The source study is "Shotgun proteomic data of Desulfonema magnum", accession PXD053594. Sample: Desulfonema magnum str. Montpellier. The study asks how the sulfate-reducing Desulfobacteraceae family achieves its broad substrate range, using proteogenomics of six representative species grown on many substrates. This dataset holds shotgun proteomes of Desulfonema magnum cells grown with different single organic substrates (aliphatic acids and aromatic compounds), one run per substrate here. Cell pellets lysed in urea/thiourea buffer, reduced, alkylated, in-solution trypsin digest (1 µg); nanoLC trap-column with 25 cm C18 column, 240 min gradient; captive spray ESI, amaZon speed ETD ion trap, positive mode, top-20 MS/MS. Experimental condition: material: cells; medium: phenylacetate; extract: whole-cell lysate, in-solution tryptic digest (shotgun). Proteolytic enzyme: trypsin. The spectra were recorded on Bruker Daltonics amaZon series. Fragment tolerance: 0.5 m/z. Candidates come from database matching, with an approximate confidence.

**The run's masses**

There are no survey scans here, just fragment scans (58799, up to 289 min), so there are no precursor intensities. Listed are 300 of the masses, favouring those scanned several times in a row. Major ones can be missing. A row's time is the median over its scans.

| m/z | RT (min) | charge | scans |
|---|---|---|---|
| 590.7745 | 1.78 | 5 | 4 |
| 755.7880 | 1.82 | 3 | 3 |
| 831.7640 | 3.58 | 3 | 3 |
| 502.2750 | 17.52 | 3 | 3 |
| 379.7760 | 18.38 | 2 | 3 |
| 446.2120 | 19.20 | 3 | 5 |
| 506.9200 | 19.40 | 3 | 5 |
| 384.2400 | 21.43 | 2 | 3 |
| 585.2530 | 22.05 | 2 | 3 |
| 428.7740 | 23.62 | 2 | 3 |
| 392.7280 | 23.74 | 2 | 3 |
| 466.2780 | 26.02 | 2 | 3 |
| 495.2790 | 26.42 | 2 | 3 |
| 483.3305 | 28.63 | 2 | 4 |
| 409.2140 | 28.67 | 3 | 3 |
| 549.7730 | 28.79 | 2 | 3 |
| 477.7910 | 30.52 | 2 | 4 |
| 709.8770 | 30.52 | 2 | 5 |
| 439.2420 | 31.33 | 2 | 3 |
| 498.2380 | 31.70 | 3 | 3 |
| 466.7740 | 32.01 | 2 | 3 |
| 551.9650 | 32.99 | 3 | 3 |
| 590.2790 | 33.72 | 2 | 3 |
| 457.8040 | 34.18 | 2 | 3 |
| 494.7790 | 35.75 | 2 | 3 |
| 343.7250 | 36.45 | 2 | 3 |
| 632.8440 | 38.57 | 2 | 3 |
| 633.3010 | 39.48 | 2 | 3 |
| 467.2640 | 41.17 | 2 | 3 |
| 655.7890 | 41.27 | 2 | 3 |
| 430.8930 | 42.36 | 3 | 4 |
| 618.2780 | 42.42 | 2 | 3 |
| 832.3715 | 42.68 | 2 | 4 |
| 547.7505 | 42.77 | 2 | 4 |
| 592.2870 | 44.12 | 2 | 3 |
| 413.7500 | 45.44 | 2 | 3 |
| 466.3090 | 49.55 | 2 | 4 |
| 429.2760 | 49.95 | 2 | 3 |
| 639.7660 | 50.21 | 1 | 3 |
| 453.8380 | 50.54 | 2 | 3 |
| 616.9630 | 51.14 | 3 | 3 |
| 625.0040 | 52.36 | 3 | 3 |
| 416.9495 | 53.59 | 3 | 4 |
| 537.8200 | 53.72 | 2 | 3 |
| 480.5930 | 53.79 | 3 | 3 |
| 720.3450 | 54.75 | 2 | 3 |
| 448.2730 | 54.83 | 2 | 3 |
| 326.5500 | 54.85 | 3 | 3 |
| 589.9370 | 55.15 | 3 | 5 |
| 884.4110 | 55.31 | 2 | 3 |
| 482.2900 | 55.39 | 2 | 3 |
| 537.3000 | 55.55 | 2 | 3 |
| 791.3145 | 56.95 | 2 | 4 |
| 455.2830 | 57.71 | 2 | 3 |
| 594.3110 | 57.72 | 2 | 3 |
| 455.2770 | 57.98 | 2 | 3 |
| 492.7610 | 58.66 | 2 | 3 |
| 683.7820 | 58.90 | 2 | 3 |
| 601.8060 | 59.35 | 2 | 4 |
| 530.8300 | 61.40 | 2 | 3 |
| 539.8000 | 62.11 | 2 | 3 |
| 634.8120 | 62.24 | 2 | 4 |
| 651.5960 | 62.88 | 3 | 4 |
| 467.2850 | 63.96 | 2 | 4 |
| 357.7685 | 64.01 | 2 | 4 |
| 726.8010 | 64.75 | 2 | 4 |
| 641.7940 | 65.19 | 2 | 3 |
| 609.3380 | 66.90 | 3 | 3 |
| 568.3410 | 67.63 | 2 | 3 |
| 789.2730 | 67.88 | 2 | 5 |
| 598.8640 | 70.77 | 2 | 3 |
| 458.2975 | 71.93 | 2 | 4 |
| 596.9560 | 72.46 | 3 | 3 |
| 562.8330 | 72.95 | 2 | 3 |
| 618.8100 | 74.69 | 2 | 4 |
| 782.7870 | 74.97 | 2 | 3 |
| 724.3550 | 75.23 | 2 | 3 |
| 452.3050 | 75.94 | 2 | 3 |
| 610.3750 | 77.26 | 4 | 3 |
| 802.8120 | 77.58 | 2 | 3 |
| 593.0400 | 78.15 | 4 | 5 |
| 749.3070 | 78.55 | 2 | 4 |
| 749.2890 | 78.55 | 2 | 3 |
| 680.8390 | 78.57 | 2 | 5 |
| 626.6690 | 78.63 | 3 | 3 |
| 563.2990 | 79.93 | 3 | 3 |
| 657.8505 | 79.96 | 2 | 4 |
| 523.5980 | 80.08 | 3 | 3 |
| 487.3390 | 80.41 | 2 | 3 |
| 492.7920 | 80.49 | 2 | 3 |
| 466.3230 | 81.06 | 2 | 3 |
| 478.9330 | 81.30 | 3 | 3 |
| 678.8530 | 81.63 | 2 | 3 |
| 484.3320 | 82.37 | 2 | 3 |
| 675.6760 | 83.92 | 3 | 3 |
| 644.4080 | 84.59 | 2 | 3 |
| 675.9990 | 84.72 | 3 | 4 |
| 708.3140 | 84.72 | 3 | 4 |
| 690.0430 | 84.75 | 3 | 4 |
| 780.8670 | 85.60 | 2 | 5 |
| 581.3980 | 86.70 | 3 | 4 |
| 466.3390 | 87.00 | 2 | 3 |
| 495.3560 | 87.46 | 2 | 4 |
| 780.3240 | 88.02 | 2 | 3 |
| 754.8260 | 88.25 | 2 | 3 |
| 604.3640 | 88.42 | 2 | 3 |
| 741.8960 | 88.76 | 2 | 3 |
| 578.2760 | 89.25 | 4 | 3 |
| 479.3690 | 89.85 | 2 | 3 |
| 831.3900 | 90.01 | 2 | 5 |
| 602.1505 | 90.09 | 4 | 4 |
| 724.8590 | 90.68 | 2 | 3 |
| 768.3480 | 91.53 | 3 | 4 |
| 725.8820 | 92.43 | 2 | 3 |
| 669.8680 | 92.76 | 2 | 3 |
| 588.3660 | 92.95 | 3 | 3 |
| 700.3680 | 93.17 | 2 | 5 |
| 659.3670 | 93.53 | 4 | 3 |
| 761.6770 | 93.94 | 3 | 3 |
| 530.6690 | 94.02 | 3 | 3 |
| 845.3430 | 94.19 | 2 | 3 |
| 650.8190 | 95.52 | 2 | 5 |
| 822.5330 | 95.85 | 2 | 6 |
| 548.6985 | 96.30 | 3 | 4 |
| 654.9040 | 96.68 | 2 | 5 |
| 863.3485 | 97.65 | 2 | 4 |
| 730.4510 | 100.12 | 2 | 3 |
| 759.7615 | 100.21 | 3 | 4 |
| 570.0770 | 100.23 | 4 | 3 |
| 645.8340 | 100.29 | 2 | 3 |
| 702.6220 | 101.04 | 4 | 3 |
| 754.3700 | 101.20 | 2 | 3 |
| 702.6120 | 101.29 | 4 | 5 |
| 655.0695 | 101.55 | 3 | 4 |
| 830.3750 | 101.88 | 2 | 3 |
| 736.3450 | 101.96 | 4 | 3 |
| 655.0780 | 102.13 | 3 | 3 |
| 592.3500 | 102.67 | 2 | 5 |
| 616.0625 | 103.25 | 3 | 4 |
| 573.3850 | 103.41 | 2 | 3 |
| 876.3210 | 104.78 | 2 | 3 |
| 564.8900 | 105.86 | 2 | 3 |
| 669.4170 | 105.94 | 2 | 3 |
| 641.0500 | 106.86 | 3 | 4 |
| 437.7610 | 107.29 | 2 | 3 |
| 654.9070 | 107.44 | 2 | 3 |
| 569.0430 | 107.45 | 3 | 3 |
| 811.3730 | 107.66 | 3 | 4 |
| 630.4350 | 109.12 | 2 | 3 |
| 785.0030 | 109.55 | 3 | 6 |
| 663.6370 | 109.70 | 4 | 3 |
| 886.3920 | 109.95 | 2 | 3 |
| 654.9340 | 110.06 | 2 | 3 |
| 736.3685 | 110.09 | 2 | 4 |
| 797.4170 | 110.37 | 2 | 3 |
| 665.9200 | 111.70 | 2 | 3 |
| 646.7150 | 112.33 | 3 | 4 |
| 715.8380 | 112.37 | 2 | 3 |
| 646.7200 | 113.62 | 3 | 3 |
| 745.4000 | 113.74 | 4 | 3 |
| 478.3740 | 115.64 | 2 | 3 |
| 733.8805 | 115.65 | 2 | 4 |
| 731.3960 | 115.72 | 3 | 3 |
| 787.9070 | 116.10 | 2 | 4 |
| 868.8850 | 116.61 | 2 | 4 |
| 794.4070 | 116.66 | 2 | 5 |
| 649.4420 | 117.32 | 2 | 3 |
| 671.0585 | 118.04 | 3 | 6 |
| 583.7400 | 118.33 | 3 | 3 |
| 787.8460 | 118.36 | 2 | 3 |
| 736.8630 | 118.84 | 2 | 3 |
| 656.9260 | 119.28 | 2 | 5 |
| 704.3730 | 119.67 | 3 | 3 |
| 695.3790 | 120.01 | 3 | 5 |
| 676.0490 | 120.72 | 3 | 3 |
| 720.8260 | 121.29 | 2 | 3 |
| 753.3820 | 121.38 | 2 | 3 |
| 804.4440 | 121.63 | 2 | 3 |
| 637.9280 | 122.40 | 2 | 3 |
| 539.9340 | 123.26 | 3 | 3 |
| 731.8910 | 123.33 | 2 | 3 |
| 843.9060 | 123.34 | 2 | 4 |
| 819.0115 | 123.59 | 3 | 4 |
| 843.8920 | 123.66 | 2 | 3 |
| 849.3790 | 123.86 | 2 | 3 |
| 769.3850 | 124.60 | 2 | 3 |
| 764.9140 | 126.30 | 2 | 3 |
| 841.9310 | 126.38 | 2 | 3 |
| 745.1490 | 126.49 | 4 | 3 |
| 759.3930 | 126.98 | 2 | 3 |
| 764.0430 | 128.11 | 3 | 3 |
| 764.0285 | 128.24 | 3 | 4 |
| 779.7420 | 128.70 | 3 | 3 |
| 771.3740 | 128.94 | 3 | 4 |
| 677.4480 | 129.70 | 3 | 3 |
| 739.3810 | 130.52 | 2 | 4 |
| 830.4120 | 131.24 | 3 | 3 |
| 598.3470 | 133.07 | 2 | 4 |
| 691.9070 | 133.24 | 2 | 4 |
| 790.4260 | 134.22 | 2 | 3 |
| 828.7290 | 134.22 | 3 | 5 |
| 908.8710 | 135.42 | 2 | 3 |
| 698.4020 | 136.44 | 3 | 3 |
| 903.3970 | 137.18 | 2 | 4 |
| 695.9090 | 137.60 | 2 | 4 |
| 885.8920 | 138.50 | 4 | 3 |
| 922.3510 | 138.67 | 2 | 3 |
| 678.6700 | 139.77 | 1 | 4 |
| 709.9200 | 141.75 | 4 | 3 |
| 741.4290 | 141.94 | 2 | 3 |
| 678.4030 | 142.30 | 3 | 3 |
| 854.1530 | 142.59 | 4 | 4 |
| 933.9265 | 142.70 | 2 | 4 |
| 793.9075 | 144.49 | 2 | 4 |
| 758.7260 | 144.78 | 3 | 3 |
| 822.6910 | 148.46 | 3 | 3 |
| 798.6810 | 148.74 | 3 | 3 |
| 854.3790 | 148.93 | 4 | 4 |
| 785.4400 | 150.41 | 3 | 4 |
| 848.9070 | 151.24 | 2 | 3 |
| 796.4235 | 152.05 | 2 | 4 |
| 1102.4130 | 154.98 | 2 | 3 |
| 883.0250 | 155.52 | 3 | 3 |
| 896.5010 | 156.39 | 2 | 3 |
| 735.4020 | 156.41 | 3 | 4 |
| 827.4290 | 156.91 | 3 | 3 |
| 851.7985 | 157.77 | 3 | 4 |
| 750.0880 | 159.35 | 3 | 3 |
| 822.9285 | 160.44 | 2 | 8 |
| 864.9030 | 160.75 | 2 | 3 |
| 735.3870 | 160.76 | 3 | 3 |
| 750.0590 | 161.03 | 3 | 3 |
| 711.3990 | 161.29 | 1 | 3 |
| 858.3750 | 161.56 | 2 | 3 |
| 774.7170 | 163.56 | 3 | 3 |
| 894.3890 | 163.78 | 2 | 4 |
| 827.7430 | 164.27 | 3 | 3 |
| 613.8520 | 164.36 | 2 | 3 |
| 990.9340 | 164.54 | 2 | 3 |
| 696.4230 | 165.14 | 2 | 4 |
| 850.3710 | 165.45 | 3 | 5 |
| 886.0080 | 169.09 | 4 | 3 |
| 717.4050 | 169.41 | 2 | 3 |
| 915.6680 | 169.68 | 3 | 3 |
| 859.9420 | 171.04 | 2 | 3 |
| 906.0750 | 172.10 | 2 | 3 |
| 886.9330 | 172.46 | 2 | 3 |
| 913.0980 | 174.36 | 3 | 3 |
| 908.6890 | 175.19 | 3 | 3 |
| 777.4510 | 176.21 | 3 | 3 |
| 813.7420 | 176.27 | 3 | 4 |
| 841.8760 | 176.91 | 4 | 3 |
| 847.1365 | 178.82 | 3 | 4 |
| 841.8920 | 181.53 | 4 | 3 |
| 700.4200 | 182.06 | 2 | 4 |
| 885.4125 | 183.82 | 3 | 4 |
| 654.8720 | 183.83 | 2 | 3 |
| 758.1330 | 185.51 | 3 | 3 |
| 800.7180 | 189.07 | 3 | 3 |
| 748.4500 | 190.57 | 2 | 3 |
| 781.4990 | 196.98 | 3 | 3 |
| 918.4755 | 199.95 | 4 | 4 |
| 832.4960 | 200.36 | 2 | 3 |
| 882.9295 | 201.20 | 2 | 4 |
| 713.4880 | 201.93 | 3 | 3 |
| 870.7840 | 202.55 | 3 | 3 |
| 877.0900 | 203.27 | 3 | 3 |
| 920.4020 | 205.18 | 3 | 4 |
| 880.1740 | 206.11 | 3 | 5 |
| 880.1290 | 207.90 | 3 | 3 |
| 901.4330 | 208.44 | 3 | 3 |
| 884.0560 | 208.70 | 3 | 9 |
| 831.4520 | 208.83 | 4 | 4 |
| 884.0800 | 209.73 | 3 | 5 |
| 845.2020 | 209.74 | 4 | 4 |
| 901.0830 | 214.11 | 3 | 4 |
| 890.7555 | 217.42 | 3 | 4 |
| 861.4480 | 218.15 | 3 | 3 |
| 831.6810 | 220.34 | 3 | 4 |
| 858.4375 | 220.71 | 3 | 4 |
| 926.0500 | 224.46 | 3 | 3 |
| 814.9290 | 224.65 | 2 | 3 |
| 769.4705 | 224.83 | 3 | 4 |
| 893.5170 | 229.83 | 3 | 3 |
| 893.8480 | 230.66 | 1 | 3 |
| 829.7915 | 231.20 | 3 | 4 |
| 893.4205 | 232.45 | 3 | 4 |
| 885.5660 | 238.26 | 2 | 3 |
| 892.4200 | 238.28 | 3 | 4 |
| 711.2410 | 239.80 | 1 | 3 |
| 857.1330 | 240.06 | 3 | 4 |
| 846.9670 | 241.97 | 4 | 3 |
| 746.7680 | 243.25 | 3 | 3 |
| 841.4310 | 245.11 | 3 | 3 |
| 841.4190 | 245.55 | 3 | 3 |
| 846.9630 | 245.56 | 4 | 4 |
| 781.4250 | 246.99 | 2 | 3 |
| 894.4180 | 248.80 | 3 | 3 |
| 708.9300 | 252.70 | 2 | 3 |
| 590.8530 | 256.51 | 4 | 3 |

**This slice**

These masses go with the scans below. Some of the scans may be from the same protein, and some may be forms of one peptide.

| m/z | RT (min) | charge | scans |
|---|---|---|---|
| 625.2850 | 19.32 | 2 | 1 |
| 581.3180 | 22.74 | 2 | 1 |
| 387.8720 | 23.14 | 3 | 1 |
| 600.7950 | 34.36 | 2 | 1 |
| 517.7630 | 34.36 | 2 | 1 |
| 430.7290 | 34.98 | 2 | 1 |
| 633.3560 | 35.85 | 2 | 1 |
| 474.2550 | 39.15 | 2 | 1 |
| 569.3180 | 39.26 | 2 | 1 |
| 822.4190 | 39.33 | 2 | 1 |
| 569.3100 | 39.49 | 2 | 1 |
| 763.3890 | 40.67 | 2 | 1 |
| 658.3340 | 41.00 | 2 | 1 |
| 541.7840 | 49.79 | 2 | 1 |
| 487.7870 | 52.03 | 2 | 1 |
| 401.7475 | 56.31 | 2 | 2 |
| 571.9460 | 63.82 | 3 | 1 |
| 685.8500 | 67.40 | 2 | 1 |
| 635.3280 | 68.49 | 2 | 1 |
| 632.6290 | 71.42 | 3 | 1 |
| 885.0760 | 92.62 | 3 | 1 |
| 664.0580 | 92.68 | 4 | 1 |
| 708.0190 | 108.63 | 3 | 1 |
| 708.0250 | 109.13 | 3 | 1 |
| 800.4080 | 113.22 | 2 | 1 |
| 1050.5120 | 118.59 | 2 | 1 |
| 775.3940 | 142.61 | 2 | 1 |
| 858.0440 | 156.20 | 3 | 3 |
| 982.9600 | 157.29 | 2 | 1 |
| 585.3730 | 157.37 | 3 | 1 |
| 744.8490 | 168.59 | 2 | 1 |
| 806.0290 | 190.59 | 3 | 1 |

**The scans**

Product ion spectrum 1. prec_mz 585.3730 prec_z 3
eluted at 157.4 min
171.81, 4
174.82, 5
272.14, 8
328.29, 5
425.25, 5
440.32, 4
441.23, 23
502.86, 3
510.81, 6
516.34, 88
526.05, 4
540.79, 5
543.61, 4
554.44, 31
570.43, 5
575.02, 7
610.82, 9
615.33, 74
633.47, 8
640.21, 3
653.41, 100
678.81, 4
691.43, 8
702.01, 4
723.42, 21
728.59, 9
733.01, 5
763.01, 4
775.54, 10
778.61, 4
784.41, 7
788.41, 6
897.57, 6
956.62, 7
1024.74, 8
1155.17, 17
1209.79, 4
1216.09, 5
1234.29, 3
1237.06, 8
Candidates, best first: no confident match

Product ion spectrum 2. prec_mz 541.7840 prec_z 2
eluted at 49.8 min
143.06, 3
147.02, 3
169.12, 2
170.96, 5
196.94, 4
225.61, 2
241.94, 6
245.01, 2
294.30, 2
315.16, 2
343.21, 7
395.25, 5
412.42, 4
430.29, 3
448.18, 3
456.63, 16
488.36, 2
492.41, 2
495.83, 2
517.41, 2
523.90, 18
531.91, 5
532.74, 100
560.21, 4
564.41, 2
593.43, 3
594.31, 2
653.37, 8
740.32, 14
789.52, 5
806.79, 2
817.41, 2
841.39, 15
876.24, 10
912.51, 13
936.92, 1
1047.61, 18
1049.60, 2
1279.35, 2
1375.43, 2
Candidates, best first:
1. GLATSEETFK (confidence 0.99)
Peaks accounted for:
147.02: y1
294.30: y2
395.25: y3
653.37: y5
740.32: y6
841.39: y7
912.51: y8
456.63: y8++
170.96: b2
241.94: b3
343.21: b4
430.29: b5
789.52: b8
143.06: a2
532.74: precursor-H2O++

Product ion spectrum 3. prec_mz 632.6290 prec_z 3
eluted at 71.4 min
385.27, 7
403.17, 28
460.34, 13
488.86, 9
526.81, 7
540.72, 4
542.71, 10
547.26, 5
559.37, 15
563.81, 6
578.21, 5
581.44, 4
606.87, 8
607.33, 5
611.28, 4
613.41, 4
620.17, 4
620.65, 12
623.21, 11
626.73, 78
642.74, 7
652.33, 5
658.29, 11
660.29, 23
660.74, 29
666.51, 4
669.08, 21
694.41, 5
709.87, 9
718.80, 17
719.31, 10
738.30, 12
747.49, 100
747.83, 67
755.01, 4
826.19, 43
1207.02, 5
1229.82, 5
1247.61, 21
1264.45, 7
Candidates, best first:
1. DEGTPLAGAHTGMVVGNNR (confidence 0.99)
Peaks accounted for:
460.34: y4
559.37: y5
658.29: y6
542.71: y10++
578.21: y11++
606.87: y12++
826.19: y17++
613.41: b6
620.17: b13++
669.08: b14++
718.80: b15++
660.29: b14-H2O++
709.87: b15-H2O++
403.17: y3 or b4
738.30: b16-H2O++ or y15-H2O++
747.49: y15++ or b16++
626.73: precursor-H2O+++

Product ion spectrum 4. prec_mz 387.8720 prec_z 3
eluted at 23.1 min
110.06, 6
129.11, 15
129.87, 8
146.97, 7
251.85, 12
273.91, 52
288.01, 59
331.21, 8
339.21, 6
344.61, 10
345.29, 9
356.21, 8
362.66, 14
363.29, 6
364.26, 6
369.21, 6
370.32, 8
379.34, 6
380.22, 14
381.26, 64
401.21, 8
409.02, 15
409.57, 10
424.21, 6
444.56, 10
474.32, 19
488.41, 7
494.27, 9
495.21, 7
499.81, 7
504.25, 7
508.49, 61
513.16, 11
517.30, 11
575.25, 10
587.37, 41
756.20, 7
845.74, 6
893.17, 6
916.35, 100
Candidates, best first:
1. HNEGHIEVVK (confidence 0.99)
Peaks accounted for:
345.29: y3
474.32: y4
587.37: y5
362.66: y6++
513.16: y9++
381.26: b3
575.25: b5
288.01: b5++
344.61: b6++
409.02: b7++
916.35: b8
508.49: b9++
129.11: y1-H2O
364.26: b3-NH3

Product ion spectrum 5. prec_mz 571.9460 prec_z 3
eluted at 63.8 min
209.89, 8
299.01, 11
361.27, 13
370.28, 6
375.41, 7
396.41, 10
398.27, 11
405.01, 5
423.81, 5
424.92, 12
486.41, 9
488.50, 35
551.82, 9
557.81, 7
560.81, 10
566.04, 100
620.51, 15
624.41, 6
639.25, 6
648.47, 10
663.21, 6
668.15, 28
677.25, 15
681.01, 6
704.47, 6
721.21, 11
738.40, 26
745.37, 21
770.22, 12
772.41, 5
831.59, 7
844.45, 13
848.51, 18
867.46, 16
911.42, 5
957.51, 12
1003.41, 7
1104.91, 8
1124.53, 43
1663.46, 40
Candidates, best first:
1. VHSIDSVQGSDDLSVR (confidence 0.99)
Peaks accounted for:
361.27: y3
704.47: y6
396.41: y7++
848.51: y8
488.50: y9++
738.40: b7
620.51: b12++
677.25: b13++
721.21: b14++
770.22: b15++
424.92: y8++ or b8-H2O++
566.04: precursor-H2O+++

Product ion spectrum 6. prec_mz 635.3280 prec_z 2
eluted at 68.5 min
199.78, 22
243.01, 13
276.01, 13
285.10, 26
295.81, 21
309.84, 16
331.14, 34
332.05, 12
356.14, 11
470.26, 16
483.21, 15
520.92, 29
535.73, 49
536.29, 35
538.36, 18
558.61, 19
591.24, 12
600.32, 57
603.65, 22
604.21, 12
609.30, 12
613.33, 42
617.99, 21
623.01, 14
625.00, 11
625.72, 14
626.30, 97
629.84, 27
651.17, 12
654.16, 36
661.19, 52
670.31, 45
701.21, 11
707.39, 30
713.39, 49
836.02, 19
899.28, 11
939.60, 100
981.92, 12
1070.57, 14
Candidates, best first:
1. AQMPELPAEQR (confidence 0.90)
Peaks accounted for:
600.32: y5
713.39: y6
939.60: y8
470.26: y8++
1070.57: y9
535.73: y9++
331.14: b3
670.31: b6
285.10: y2-H2O
626.30: precursor-H2O++

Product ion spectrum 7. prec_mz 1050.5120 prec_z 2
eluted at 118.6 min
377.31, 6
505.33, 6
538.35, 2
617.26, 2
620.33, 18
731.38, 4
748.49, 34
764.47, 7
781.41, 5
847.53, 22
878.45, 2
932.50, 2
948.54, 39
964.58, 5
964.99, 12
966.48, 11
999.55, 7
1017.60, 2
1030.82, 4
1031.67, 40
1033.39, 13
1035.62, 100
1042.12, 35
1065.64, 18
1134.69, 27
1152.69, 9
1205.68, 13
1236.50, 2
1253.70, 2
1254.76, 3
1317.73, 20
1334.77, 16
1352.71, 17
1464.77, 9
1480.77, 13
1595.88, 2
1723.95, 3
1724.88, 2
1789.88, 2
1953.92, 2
Candidates, best first:
1. TAFENAFNAVSTVQDQTEK (confidence 0.99)
Peaks accounted for:
377.31: y3
505.33: y4
620.33: y5
748.49: y6
847.53: y7
948.54: y8
1035.62: y9
1134.69: y10
1205.68: y11
964.58: y17++
781.41: b7
966.48: b9
1065.64: b10
1152.69: b11
1253.70: b12
1352.71: b13
1480.77: b14
1595.88: b15
1723.95: b16
1953.92: b18
731.38: y6-NH3
1017.60: y9-H2O
617.26: b6-NH3
764.47: b7-NH3
878.45: b8-NH3
1236.50: b12-NH3
1334.77: b13-H2O
1724.88: b16 M+1

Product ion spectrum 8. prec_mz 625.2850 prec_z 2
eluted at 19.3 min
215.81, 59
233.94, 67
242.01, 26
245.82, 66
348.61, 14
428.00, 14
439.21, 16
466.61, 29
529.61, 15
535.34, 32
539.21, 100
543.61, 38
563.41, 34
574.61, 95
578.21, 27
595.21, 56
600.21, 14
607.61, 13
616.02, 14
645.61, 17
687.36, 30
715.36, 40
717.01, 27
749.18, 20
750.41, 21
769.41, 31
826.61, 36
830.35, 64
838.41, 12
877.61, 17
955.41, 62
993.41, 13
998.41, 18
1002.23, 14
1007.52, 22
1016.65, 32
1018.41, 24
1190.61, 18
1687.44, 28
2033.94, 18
Candidates, best first:
1. TAAEKVDDADSK (confidence 0.99)
Peaks accounted for:
233.94: y2
535.34: y5
749.18: y7
877.61: y8
439.21: y8++
539.21: y10++
574.61: y11++
600.21: b6
715.36: b7
830.35: b8
1016.65: b10
998.41: b10-H2O
687.36: a7
616.02: precursor-H2O++

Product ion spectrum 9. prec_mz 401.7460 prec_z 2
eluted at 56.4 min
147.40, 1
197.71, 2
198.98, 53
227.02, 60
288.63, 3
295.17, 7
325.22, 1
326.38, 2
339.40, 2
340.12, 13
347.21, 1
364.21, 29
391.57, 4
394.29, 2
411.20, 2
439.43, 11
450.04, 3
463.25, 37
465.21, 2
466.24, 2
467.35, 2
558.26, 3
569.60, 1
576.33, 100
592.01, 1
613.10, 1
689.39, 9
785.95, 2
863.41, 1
Candidates, best first:
1. ILIVGC(cam)K (confidence 0.85)
2. anything else (confidence 0.15)
Peaks accounted for:
364.21: y3
463.25: y4
576.33: y5
288.63: y5++
689.39: y6
227.02: b2
340.12: b3
439.43: b4
558.26: y5-H2O
198.98: a2

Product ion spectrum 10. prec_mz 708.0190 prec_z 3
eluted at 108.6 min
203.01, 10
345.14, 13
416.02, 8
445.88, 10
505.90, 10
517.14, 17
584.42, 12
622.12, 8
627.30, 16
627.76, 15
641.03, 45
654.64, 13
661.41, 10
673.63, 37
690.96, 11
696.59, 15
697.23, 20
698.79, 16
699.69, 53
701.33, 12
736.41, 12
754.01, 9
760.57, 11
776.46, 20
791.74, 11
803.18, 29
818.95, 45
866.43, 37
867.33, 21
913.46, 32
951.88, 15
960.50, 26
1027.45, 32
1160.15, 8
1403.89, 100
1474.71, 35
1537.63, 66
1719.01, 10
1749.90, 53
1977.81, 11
Candidates, best first:
1. AMGLLVHFPENHGAMLGATR (confidence 0.99)
Peaks accounted for:
517.14: y5
776.46: y8
913.46: y9
1027.45: y10
627.30: y12++
1537.63: y14
818.95: y15++
1749.90: y16
584.42: y16+++
622.12: y17+++
960.50: y18++
641.03: y18+++
203.01: b2
673.63: b12++
1403.89: b13
1474.71: b14
803.18: b15++
1719.01: b16
760.57: y14-H2O++
866.43: y16-H2O++
345.14: a4
701.33: y7-H2O or y13++
951.88: y18-H2O++ or y18-NH3++

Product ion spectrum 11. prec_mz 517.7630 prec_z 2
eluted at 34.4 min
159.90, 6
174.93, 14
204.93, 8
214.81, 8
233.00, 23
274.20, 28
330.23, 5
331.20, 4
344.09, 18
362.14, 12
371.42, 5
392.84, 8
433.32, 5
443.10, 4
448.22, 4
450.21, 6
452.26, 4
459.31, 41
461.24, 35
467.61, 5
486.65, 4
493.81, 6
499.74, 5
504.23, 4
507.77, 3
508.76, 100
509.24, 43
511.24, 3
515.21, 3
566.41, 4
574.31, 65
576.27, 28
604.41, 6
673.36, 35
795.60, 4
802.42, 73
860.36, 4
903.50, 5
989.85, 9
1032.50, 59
Candidates, best first:
1. MTEVDGQVR (confidence 0.99)
Peaks accounted for:
274.20: y2
459.31: y4
574.31: y5
673.36: y6
802.42: y7
903.50: y8
452.26: y8++
233.00: b2
362.14: b3
461.24: b4
576.27: b5
860.36: b8
392.84: y7-H2O++
344.09: b3-H2O
433.32: a4
508.76: precursor-H2O++

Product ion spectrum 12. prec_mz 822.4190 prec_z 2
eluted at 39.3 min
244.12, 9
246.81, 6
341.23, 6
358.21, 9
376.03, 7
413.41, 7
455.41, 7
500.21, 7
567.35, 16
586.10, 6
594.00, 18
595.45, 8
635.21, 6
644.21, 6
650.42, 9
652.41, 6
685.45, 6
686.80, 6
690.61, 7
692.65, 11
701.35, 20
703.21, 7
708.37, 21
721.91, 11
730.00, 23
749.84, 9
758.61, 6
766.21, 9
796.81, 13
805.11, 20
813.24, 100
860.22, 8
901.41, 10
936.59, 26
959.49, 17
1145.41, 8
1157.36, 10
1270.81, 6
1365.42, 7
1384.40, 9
Candidates, best first:
1. LAC(cam)LHLNHGGAAANPK (confidence 0.99)
Peaks accounted for:
244.12: y2
358.21: y3
500.21: y5
685.45: y8
936.59: y10
594.00: y12++
650.42: y13++
766.21: y15++
595.45: b5
708.37: b6
959.49: b8
749.84: b15++
341.23: y3-NH3
567.35: a5
813.24: precursor-H2O++

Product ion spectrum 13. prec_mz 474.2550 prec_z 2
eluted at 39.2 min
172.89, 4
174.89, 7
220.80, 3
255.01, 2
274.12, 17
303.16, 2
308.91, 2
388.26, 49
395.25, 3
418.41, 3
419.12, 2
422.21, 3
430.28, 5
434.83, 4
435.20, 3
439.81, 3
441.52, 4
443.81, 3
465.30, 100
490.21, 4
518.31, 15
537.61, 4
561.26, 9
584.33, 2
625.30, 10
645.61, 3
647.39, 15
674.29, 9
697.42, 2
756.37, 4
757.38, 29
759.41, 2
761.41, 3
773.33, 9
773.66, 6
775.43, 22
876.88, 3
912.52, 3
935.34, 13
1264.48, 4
Candidates, best first:
1. ATQEMIVR (confidence 0.99)
Peaks accounted for:
274.12: y2
518.31: y4
647.39: y5
775.43: y6
388.26: y6++
430.28: b4
561.26: b5
674.29: b6
773.33: b7
757.38: y6-H2O
756.37: b7-NH3
465.30: precursor-H2O++

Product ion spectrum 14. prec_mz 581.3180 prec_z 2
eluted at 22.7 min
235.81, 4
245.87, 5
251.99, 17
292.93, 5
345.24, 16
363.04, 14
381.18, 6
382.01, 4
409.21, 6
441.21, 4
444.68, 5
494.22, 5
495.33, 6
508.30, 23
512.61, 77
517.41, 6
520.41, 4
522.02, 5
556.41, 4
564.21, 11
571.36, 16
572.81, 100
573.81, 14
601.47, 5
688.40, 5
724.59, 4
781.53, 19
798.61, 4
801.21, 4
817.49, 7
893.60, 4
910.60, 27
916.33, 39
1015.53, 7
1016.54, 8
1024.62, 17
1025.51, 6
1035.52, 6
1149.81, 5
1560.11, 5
Same neutral mass as scan 4, at another charge and at about the same time. The peaks in common include that scan's b3, b7++, b8, b9++ and y3.
Candidates, best first:
1. HNEGHIEVVK (confidence 0.99)
Peaks accounted for:
345.24: y3
724.59: y6
781.53: y7
910.60: y8
1024.62: y9
512.61: y9++
251.99: b2
381.18: b3
688.40: b6
817.49: b7
409.21: b7++
916.33: b8
1015.53: b9
508.30: b9++
893.60: y8-NH3
363.04: y6++ or b3-H2O
1025.51: y9 M+1

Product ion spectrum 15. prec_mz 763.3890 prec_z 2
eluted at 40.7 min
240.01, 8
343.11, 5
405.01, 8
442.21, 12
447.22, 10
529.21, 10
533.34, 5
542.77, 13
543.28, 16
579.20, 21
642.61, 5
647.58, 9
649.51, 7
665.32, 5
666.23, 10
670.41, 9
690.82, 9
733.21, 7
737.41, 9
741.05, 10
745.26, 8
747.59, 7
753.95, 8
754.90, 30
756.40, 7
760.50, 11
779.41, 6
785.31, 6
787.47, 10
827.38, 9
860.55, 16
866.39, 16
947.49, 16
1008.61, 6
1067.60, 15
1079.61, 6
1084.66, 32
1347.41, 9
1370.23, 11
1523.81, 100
Candidates, best first:
1. GVDAVHSVNEAGATAK (confidence 0.99)
Peaks accounted for:
447.22: y5
647.58: y7
860.55: y9
947.49: y10
1084.66: y11
542.77: y11++
343.11: b4
442.21: b5
579.20: b6
666.23: b7
1008.61: b10
1079.61: b11
1067.60: y11-NH3
747.59: b8-H2O
737.41: a8

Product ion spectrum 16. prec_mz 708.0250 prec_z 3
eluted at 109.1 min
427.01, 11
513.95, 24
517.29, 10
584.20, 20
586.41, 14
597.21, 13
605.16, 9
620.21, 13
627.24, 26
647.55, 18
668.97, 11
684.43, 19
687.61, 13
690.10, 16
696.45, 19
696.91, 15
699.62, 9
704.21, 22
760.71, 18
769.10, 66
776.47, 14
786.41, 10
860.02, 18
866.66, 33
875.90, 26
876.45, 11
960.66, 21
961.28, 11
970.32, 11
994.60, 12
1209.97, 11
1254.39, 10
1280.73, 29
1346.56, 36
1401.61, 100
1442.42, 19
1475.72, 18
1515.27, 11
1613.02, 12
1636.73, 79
Same precursor as scan 10. Shared peaks include that scan's y5, y8, y12++, y16+++ and y18++.
Candidates, best first:
1. AMGLLVHFPENHGAMLGATR (confidence 0.99)
Peaks accounted for:
517.29: y5
776.47: y8
627.24: y12++
769.10: y14++
1636.73: y15
875.90: y16++
584.20: y16+++
960.66: y18++
684.43: y19+++
605.16: b11++
1346.56: b12
860.02: b16++
866.66: y16-H2O++
704.21: b7-H2O

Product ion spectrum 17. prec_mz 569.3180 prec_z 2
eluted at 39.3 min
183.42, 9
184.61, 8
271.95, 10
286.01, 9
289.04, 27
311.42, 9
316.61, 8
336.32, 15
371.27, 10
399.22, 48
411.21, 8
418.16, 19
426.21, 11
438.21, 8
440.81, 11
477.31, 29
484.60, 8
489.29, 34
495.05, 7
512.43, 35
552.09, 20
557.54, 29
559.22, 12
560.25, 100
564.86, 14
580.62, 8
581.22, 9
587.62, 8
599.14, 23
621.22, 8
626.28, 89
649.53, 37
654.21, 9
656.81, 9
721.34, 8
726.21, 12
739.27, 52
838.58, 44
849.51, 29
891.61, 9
Candidates, best first:
1. IADVIHAENR (confidence 0.99)
Peaks accounted for:
289.04: y2
418.16: y3
489.29: y4
626.28: y5
739.27: y6
838.58: y7
477.31: y8++
399.22: b4
512.43: b5
649.53: b6
849.51: b8
721.34: y6-H2O
371.27: a4
560.25: precursor-H2O++

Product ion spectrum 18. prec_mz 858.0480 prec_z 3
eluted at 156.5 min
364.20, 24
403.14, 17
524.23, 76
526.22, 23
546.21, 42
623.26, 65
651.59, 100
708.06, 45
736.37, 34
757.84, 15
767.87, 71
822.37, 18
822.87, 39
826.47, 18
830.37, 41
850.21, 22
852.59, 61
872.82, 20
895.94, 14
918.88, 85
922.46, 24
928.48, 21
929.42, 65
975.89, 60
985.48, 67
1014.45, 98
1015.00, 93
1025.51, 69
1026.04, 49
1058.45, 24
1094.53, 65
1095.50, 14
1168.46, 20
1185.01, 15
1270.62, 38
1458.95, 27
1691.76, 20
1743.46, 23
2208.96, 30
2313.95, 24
Candidates, best first:
1. C(cam)ELC(cam)GN(-nh3)IVEVLHGGEGELVC(cam)C(cam)GK (confidence 0.50)
2. anything else (confidence 0.50)
Peaks accounted for:
364.20: y3
524.23: y4
623.26: y5
736.37: y6
922.46: y8
526.22: y9++
708.06: y13++
757.84: y14++
822.87: y15++
928.48: y17++
403.14: b3
830.37: b7
929.42: b8
1058.45: b9
1270.62: b11
918.88: b17++
975.89: b18++
2208.96: b20
1185.01: b21++
651.59: y12++ or y18+++

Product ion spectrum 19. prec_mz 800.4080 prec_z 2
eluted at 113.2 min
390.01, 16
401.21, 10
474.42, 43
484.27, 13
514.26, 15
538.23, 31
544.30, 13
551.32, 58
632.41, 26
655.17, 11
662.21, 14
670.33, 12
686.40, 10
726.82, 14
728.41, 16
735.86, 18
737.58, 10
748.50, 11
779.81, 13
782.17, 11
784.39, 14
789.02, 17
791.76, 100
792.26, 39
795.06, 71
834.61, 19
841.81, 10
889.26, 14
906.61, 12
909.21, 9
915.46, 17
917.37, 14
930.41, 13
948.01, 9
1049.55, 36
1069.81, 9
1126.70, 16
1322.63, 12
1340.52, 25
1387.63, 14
Candidates, best first:
1. VIGMHFMNPVPVMK (confidence 0.99)
Peaks accounted for:
474.42: y4
670.33: y6
784.39: y7
915.46: y8
1387.63: y12
401.21: b4
538.23: b5
930.41: b8
514.26: b9++
1322.63: b12
791.76: precursor-H2O++
792.26: precursor-NH3++

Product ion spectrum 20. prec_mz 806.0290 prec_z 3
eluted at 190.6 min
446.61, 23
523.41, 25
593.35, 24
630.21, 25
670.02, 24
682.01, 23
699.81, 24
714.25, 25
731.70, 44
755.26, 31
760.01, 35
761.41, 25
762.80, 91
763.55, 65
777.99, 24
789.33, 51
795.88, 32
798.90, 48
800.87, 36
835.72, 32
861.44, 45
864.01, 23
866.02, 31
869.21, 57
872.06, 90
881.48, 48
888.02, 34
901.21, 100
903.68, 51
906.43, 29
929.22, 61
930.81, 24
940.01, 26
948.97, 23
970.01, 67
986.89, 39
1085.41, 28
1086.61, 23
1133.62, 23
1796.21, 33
Candidates, best first:
1. MDGFSFMLGDMN(deam)GSYFGAGALAR (confidence 0.60)
2. anything else (confidence 0.40)
Peaks accounted for:
762.80: y8
940.01: y18++
986.89: b9

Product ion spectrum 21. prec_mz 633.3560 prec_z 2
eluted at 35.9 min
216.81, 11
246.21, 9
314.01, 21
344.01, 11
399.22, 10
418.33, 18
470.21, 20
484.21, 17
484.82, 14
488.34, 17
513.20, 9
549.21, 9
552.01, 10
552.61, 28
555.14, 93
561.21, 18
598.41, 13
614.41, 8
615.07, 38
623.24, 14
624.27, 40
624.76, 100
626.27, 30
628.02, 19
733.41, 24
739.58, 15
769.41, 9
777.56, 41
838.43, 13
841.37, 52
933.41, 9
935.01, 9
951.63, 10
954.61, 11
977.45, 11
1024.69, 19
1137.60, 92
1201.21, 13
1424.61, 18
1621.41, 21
Relative to scan 17, the neutral mass is about 128.08 Da heavier. Recurring here: that scan's y3, y5, y6 and y7. Moved by the same mass: that scan's b6 to 777.56 (b7 here), b8 to 977.45 (b9 here).
Candidates, best first:
1. KIADVIHAENR (confidence 0.99)
Peaks accounted for:
418.33: y3
626.27: y5
314.01: y5++
739.58: y6
838.43: y7
1024.69: y9
513.20: y9++
1137.60: y10
777.56: b7
977.45: b9
624.76: precursor-H2O++

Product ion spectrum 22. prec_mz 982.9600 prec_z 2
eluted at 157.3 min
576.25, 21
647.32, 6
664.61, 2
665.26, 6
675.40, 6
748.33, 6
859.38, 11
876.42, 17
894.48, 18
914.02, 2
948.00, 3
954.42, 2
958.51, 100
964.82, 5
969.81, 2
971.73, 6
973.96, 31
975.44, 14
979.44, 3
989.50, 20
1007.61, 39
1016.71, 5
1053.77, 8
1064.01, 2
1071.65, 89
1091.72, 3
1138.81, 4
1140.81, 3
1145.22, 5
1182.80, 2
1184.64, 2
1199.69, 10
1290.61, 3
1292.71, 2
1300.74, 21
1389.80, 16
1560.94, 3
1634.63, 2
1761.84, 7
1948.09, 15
Candidates, best first:
1. MTGDFLTQLPWVNEEGK (confidence 0.99)
Peaks accounted for:
576.25: y5
675.40: y6
958.51: y8
1071.65: y9
1199.69: y10
1300.74: y11
1560.94: y13
665.26: b6
894.48: b8
1007.61: b9
1290.61: b11
1389.80: b12
1761.84: b15
1182.80: y10-NH3
647.32: b6-H2O
748.33: b7-H2O
876.42: b8-H2O
989.50: b9-H2O
973.96: precursor-H2O++

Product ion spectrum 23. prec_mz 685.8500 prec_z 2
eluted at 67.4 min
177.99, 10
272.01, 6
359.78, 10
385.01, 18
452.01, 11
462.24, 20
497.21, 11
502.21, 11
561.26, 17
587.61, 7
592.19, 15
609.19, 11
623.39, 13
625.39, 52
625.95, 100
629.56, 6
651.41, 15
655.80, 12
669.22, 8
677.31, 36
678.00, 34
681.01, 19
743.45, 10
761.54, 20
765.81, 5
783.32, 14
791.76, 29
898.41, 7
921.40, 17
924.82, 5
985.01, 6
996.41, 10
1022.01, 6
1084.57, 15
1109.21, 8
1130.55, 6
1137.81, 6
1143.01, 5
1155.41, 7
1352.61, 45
Candidates, best first:
1. GGTAYC(cam)TVVISDK (confidence 0.99)
Peaks accounted for:
462.24: y4
561.26: y5
761.54: y7
921.40: y8
1084.57: y9
1155.41: y10
743.45: y7-H2O
592.19: b6-H2O

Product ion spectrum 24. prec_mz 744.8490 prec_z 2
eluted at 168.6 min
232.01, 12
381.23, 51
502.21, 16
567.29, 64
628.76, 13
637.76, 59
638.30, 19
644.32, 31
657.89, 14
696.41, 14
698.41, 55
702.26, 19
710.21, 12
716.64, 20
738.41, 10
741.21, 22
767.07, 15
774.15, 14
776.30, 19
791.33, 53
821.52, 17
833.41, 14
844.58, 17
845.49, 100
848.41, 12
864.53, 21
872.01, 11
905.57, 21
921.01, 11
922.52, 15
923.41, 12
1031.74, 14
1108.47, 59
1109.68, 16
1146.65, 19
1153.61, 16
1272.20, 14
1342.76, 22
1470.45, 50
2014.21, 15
Candidates, best first:
1. DVQDWFMWYAK (confidence 0.99)
Peaks accounted for:
381.23: y3
567.29: y4
698.41: y5
845.49: y6
1146.65: y8
637.76: y9++
644.32: b5
791.33: b6
922.52: b7
1108.47: b8
1342.76: b10

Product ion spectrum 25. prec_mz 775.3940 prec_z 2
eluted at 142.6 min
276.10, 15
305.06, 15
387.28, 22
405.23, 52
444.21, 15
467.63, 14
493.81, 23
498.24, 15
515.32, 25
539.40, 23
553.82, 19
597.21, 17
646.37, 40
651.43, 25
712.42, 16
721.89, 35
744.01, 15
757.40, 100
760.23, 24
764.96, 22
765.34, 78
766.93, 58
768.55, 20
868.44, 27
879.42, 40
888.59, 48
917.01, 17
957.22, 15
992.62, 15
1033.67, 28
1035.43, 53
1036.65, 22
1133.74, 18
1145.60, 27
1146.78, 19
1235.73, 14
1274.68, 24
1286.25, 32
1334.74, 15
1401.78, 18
Candidates, best first:
1. TNVEAFIEQLEEK (confidence 0.99)
Peaks accounted for:
276.10: y2
405.23: y3
646.37: y5
888.59: y7
1035.43: y8
553.82: y9++
1235.73: y10
1334.74: y11
444.21: b4
515.32: b5
1145.60: b10
1274.68: b11
387.28: y3-H2O
498.24: b5-NH3
757.40: b7-H2O
1146.78: b10 M+1

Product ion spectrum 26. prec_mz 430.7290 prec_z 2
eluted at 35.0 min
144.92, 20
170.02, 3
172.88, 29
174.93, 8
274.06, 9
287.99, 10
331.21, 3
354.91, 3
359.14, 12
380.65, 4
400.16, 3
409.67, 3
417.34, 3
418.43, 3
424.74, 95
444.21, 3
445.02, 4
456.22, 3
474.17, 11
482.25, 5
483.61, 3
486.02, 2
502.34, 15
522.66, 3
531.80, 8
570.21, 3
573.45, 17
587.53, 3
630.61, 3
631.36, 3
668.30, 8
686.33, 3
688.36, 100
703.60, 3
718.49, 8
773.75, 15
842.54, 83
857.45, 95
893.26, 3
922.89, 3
Candidates, best first:
1. TADADLVR (confidence 0.99)
Peaks accounted for:
174.93: y1
274.06: y2
502.34: y4
573.45: y5
688.36: y6
172.88: b2
287.99: b3
359.14: b4
474.17: b5
686.33: b7
456.22: b5-H2O
668.30: b7-H2O
144.92: a2
331.21: a4

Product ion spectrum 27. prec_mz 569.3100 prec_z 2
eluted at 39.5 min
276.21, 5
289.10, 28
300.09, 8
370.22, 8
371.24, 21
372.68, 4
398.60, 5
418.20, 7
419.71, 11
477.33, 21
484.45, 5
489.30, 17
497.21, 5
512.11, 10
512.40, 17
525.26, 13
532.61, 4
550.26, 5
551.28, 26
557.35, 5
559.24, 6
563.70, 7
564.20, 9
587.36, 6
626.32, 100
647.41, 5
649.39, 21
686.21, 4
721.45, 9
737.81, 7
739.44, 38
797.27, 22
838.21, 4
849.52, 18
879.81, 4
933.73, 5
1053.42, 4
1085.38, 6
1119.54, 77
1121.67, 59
The same precursor as scan 17 and at about the same time. The peaks in common include scan 17's b6, b8, y2, y3, y4, y5, y6 and y8++.
Candidates, best first:
1. IADVIHAENR (confidence 0.99)
Peaks accounted for:
289.10: y2
418.20: y3
489.30: y4
626.32: y5
739.44: y6
370.22: y6++
419.71: y7++
477.33: y8++
300.09: b3
512.40: b5
649.39: b6
849.52: b8
721.45: y6-H2O
371.24: a4

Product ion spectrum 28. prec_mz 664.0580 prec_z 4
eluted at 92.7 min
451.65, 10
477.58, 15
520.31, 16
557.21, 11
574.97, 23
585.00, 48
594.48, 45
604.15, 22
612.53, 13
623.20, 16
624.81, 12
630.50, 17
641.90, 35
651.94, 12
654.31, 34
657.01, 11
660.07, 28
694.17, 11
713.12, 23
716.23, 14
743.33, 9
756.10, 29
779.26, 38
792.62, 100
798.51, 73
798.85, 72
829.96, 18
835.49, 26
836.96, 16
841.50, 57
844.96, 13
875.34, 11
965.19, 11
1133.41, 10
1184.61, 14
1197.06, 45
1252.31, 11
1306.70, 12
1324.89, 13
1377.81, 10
Candidates, best first:
1. MEQENVIHIEFDEHHAMEDATK (confidence 0.99)
Peaks accounted for:
694.17: y6
451.65: y8++
520.31: y9++
716.23: y12++
477.58: y12+++
836.96: y14++
641.90: y16+++
1133.41: y19++
1197.06: y20++
798.51: y20+++
841.50: y21+++
612.53: b10++
743.33: b12++
630.50: b15+++
654.31: b16+++
779.26: b19+++
585.00: y10++ or b14+++
604.15: y15+++ or a5

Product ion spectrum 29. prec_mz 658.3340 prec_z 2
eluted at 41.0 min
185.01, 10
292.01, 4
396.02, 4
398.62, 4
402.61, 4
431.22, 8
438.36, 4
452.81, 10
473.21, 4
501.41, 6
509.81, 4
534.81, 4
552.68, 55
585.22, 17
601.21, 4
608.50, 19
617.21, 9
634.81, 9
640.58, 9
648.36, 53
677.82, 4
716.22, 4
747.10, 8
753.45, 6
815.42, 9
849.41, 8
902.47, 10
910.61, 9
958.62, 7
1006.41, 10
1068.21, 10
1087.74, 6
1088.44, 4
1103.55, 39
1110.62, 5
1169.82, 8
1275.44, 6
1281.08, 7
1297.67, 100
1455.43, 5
Candidates, best first:
1. VISNSTEFYKK (confidence 0.95)
Peaks accounted for:
438.36: y3
815.42: y6
902.47: y7
1103.55: y9
552.68: y9++
501.41: b5
473.21: a5
585.22: y4 or b6-NH3

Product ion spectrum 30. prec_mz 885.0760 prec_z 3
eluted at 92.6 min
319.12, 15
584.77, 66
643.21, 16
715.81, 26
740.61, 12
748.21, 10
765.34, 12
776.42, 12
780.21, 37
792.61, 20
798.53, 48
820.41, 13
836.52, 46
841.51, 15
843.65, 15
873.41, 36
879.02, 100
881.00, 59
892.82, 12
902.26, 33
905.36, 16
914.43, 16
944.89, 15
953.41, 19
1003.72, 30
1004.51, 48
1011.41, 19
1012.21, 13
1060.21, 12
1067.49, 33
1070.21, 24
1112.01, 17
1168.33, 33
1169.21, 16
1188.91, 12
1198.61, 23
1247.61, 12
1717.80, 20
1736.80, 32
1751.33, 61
The same neutral mass as scan 28, in a different charge state and at about the same time. Recurring here: that scan's y12++, y20+++ and y21+++.
Candidates, best first:
1. MEQENVIHIEFDEHHAMEDATK (confidence 0.90)
Peaks accounted for:
319.12: y3
765.34: y7
902.26: y8
1168.33: y10
715.81: y12++
780.21: y13++
905.36: y15++
1011.41: y17++
798.53: y20+++
841.51: y21+++
944.89: b15++
740.61: b18+++
748.21: y7-NH3
584.77: b14+++ or y10++
836.52: b21+++ or y14++
879.02: precursor-H2O+++
1169.21: y10 M+1

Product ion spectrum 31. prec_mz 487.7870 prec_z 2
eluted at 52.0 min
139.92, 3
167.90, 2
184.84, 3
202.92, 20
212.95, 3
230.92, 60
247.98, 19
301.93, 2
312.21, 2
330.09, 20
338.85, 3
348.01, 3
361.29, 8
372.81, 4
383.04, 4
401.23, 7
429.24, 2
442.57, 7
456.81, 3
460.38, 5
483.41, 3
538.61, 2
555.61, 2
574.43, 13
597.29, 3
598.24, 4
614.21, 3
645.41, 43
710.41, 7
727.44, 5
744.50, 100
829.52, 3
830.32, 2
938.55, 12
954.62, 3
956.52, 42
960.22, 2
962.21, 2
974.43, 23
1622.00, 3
Candidates, best first:
1. TEVANVLTK (confidence 0.99)
Peaks accounted for:
361.29: y3
460.38: y4
230.92: y4++
574.43: y5
645.41: y6
744.50: y7
372.81: y7++
330.09: b3
401.23: b4
614.21: b6
312.21: b3-H2O
597.29: b6-NH3
710.41: b7-NH3

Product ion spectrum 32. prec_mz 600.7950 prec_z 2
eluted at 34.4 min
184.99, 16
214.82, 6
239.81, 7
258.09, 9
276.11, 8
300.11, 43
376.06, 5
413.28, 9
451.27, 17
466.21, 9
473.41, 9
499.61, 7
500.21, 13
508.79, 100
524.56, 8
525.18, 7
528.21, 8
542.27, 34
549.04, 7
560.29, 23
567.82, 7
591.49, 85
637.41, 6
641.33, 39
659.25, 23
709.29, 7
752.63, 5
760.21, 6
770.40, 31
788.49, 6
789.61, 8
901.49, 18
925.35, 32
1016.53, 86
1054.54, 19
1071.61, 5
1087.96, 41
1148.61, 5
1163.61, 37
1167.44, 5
Candidates, best first:
1. LADMEVEHEK (confidence 0.99)
Peaks accounted for:
276.11: y2
413.28: y3
542.27: y4
641.33: y5
770.40: y6
901.49: y7
451.27: y7++
1016.53: y8
508.79: y8++
184.99: b2
300.11: b3
560.29: b5
659.25: b6
788.49: b7
925.35: b8
1054.54: b9
258.09: y2-H2O
525.18: y4-NH3
591.49: precursor-H2O++

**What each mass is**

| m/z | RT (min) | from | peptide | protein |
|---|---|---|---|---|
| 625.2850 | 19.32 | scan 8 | TAAEKVDDADSK | Rubrerythrin (A0A975BVC0) |
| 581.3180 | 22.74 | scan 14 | HNEGHIEVVK | cdhA1 |
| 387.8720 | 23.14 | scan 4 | HNEGHIEVVK | cdhA1 |
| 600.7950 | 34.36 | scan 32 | LADMEVEHEK | Rubrerythrin (A0A975BVC0) |
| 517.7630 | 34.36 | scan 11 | MTEVDGQVR | DUF5666 domain-containing protein (A0A975BFF6) |
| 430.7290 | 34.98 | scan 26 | TADADLVR | NADH:flavin oxidoreductase family protein (A0A975GN75) |
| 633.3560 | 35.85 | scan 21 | KIADVIHAENR | NADH:flavin oxidoreductase family protein (A0A975GN75) |
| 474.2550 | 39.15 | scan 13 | ATQEMIVR | cdhA1 |
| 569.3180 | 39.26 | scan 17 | IADVIHAENR | NADH:flavin oxidoreductase family protein (A0A975GN75) |
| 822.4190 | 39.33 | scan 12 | LAC(cam)LHLNHGGAAANPK | NADH:flavin oxidoreductase family protein (A0A975GN75) |
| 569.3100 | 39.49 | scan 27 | IADVIHAENR | NADH:flavin oxidoreductase family protein (A0A975GN75) |
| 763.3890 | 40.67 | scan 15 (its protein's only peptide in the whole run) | GVDAVHSVNEAGATAK | thiM (rests on one peptide) |
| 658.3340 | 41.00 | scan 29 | VISNSTEFYKK | Phasin domain-containing protein (A0A975BPJ9) |
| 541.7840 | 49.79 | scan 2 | GLATSEETFK | hbd2 |
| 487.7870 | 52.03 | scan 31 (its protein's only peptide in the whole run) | TEVANVLTK | Metal-binding domain-containing protein (A0A975BS71) (rests on one peptide) |
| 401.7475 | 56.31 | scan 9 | ILIVGC(cam)K | CGGC domain-containing protein (A0A975GLT2) |
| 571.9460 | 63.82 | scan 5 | VHSIDSVQGSDDLSVR | 4Fe-4S dicluster domain-containing protein (A0A975BWC6) |
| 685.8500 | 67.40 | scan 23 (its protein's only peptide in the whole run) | GGTAYC(cam)TVVISDK | korC (rests on one peptide) |
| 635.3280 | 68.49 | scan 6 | AQMPELPAEQR | 4Fe-4S dicluster domain-containing protein (A0A975BWC6) |
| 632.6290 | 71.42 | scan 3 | DEGTPLAGAHTGMVVGNNR | DUF5666 domain-containing protein (A0A975BFF6) |
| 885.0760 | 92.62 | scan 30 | MEQENVIHIEFDEHHAMEDATK | cdhA1 |
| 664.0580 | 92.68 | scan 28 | MEQENVIHIEFDEHHAMEDATK | cdhA1 |
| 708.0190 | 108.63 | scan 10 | AMGLLVHFPENHGAMLGATR | 2-hydroxyglutaryl-CoA dehydratase, D-component (A0A975GME0) |
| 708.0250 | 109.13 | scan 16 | AMGLLVHFPENHGAMLGATR | 2-hydroxyglutaryl-CoA dehydratase, D-component (A0A975GME0) |
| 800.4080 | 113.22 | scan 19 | VIGMHFMNPVPVMK | hbd2 |
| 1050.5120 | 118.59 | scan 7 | TAFENAFNAVSTVQDQTEK | Phasin domain-containing protein (A0A975BPJ9) |
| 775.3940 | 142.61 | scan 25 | TNVEAFIEQLEEK | 2-hydroxyglutaryl-CoA dehydratase, D-component (A0A975GME0) |
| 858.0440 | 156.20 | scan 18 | C(cam)ELC(cam)GN(-nh3)IVEVLHGGEGELVC(cam)C(cam)GK (only a guess) | dfx, if the peptide is right |
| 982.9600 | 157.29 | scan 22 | MTGDFLTQLPWVNEEGK | Phasin domain-containing protein (A0A975BPJ9) |
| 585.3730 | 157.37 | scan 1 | no label | - |
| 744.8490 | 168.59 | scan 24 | DVQDWFMWYAK | 2-hydroxyglutaryl-CoA dehydratase, D-component (A0A975GME0) |
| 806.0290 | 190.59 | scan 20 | MDGFSFMLGDMN(deam)GSYFGAGALAR (uncertain) | DUF5666 domain-containing protein (A0A975BFF6), if the peptide is right |

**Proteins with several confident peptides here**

- Scans 2 and 19: 2 peptides of 3-hydroxybutyryl-CoA dehydrogenase (hbd2, A0A975BPP4). These scans cover residues 136-149 and 156-165 of its 283 residues.
- Scans 3 and 11: 2 peptides of DUF5666 domain-containing protein (dnm_004990, A0A975BFF6). These scans cover residues 177-185 and 212-230 of its 435 residues. Scan 20 may belong here too.
- Scans 4, 13, 14, 28 and 30: 3 peptides of Carbon monoxide dehydrogenase (cdhA1, A0A975BHE3). These scans cover residues 26-33, 386-407 and 481-490 of its 675 residues.
- Scans 5 and 6: 2 peptides of 4Fe-4S dicluster domain-containing protein (dnm_090980, A0A975BWC6). These scans cover residues 516-526 and 724-739 of its 1413 residues.
- Scans 7, 22 and 29: 3 peptides of Phasin domain-containing protein (dnm_047670, A0A975BPJ9). These scans cover residues 17-52 and 54-64 of its 85 residues.
- Scans 8 and 32: 2 peptides of Rubrerythrin (dnm_079730, A0A975BVC0). These scans cover residues 28-39 and 45-54 of its 159 residues.
- Scans 10, 16, 24 and 25: 3 peptides of 2-hydroxyglutaryl-CoA dehydratase, D-component (dnm_025890, A0A975GME0). These scans cover residues 54-73, 134-144 and 402-414 of its 415 residues.
- Scans 12, 17, 21, 26 and 27: 4 peptides of NADH:flavin oxidoreductase family protein (dnm_035140, A0A975GN75). These scans cover residues 85-111 and 448-455 of its 637 residues.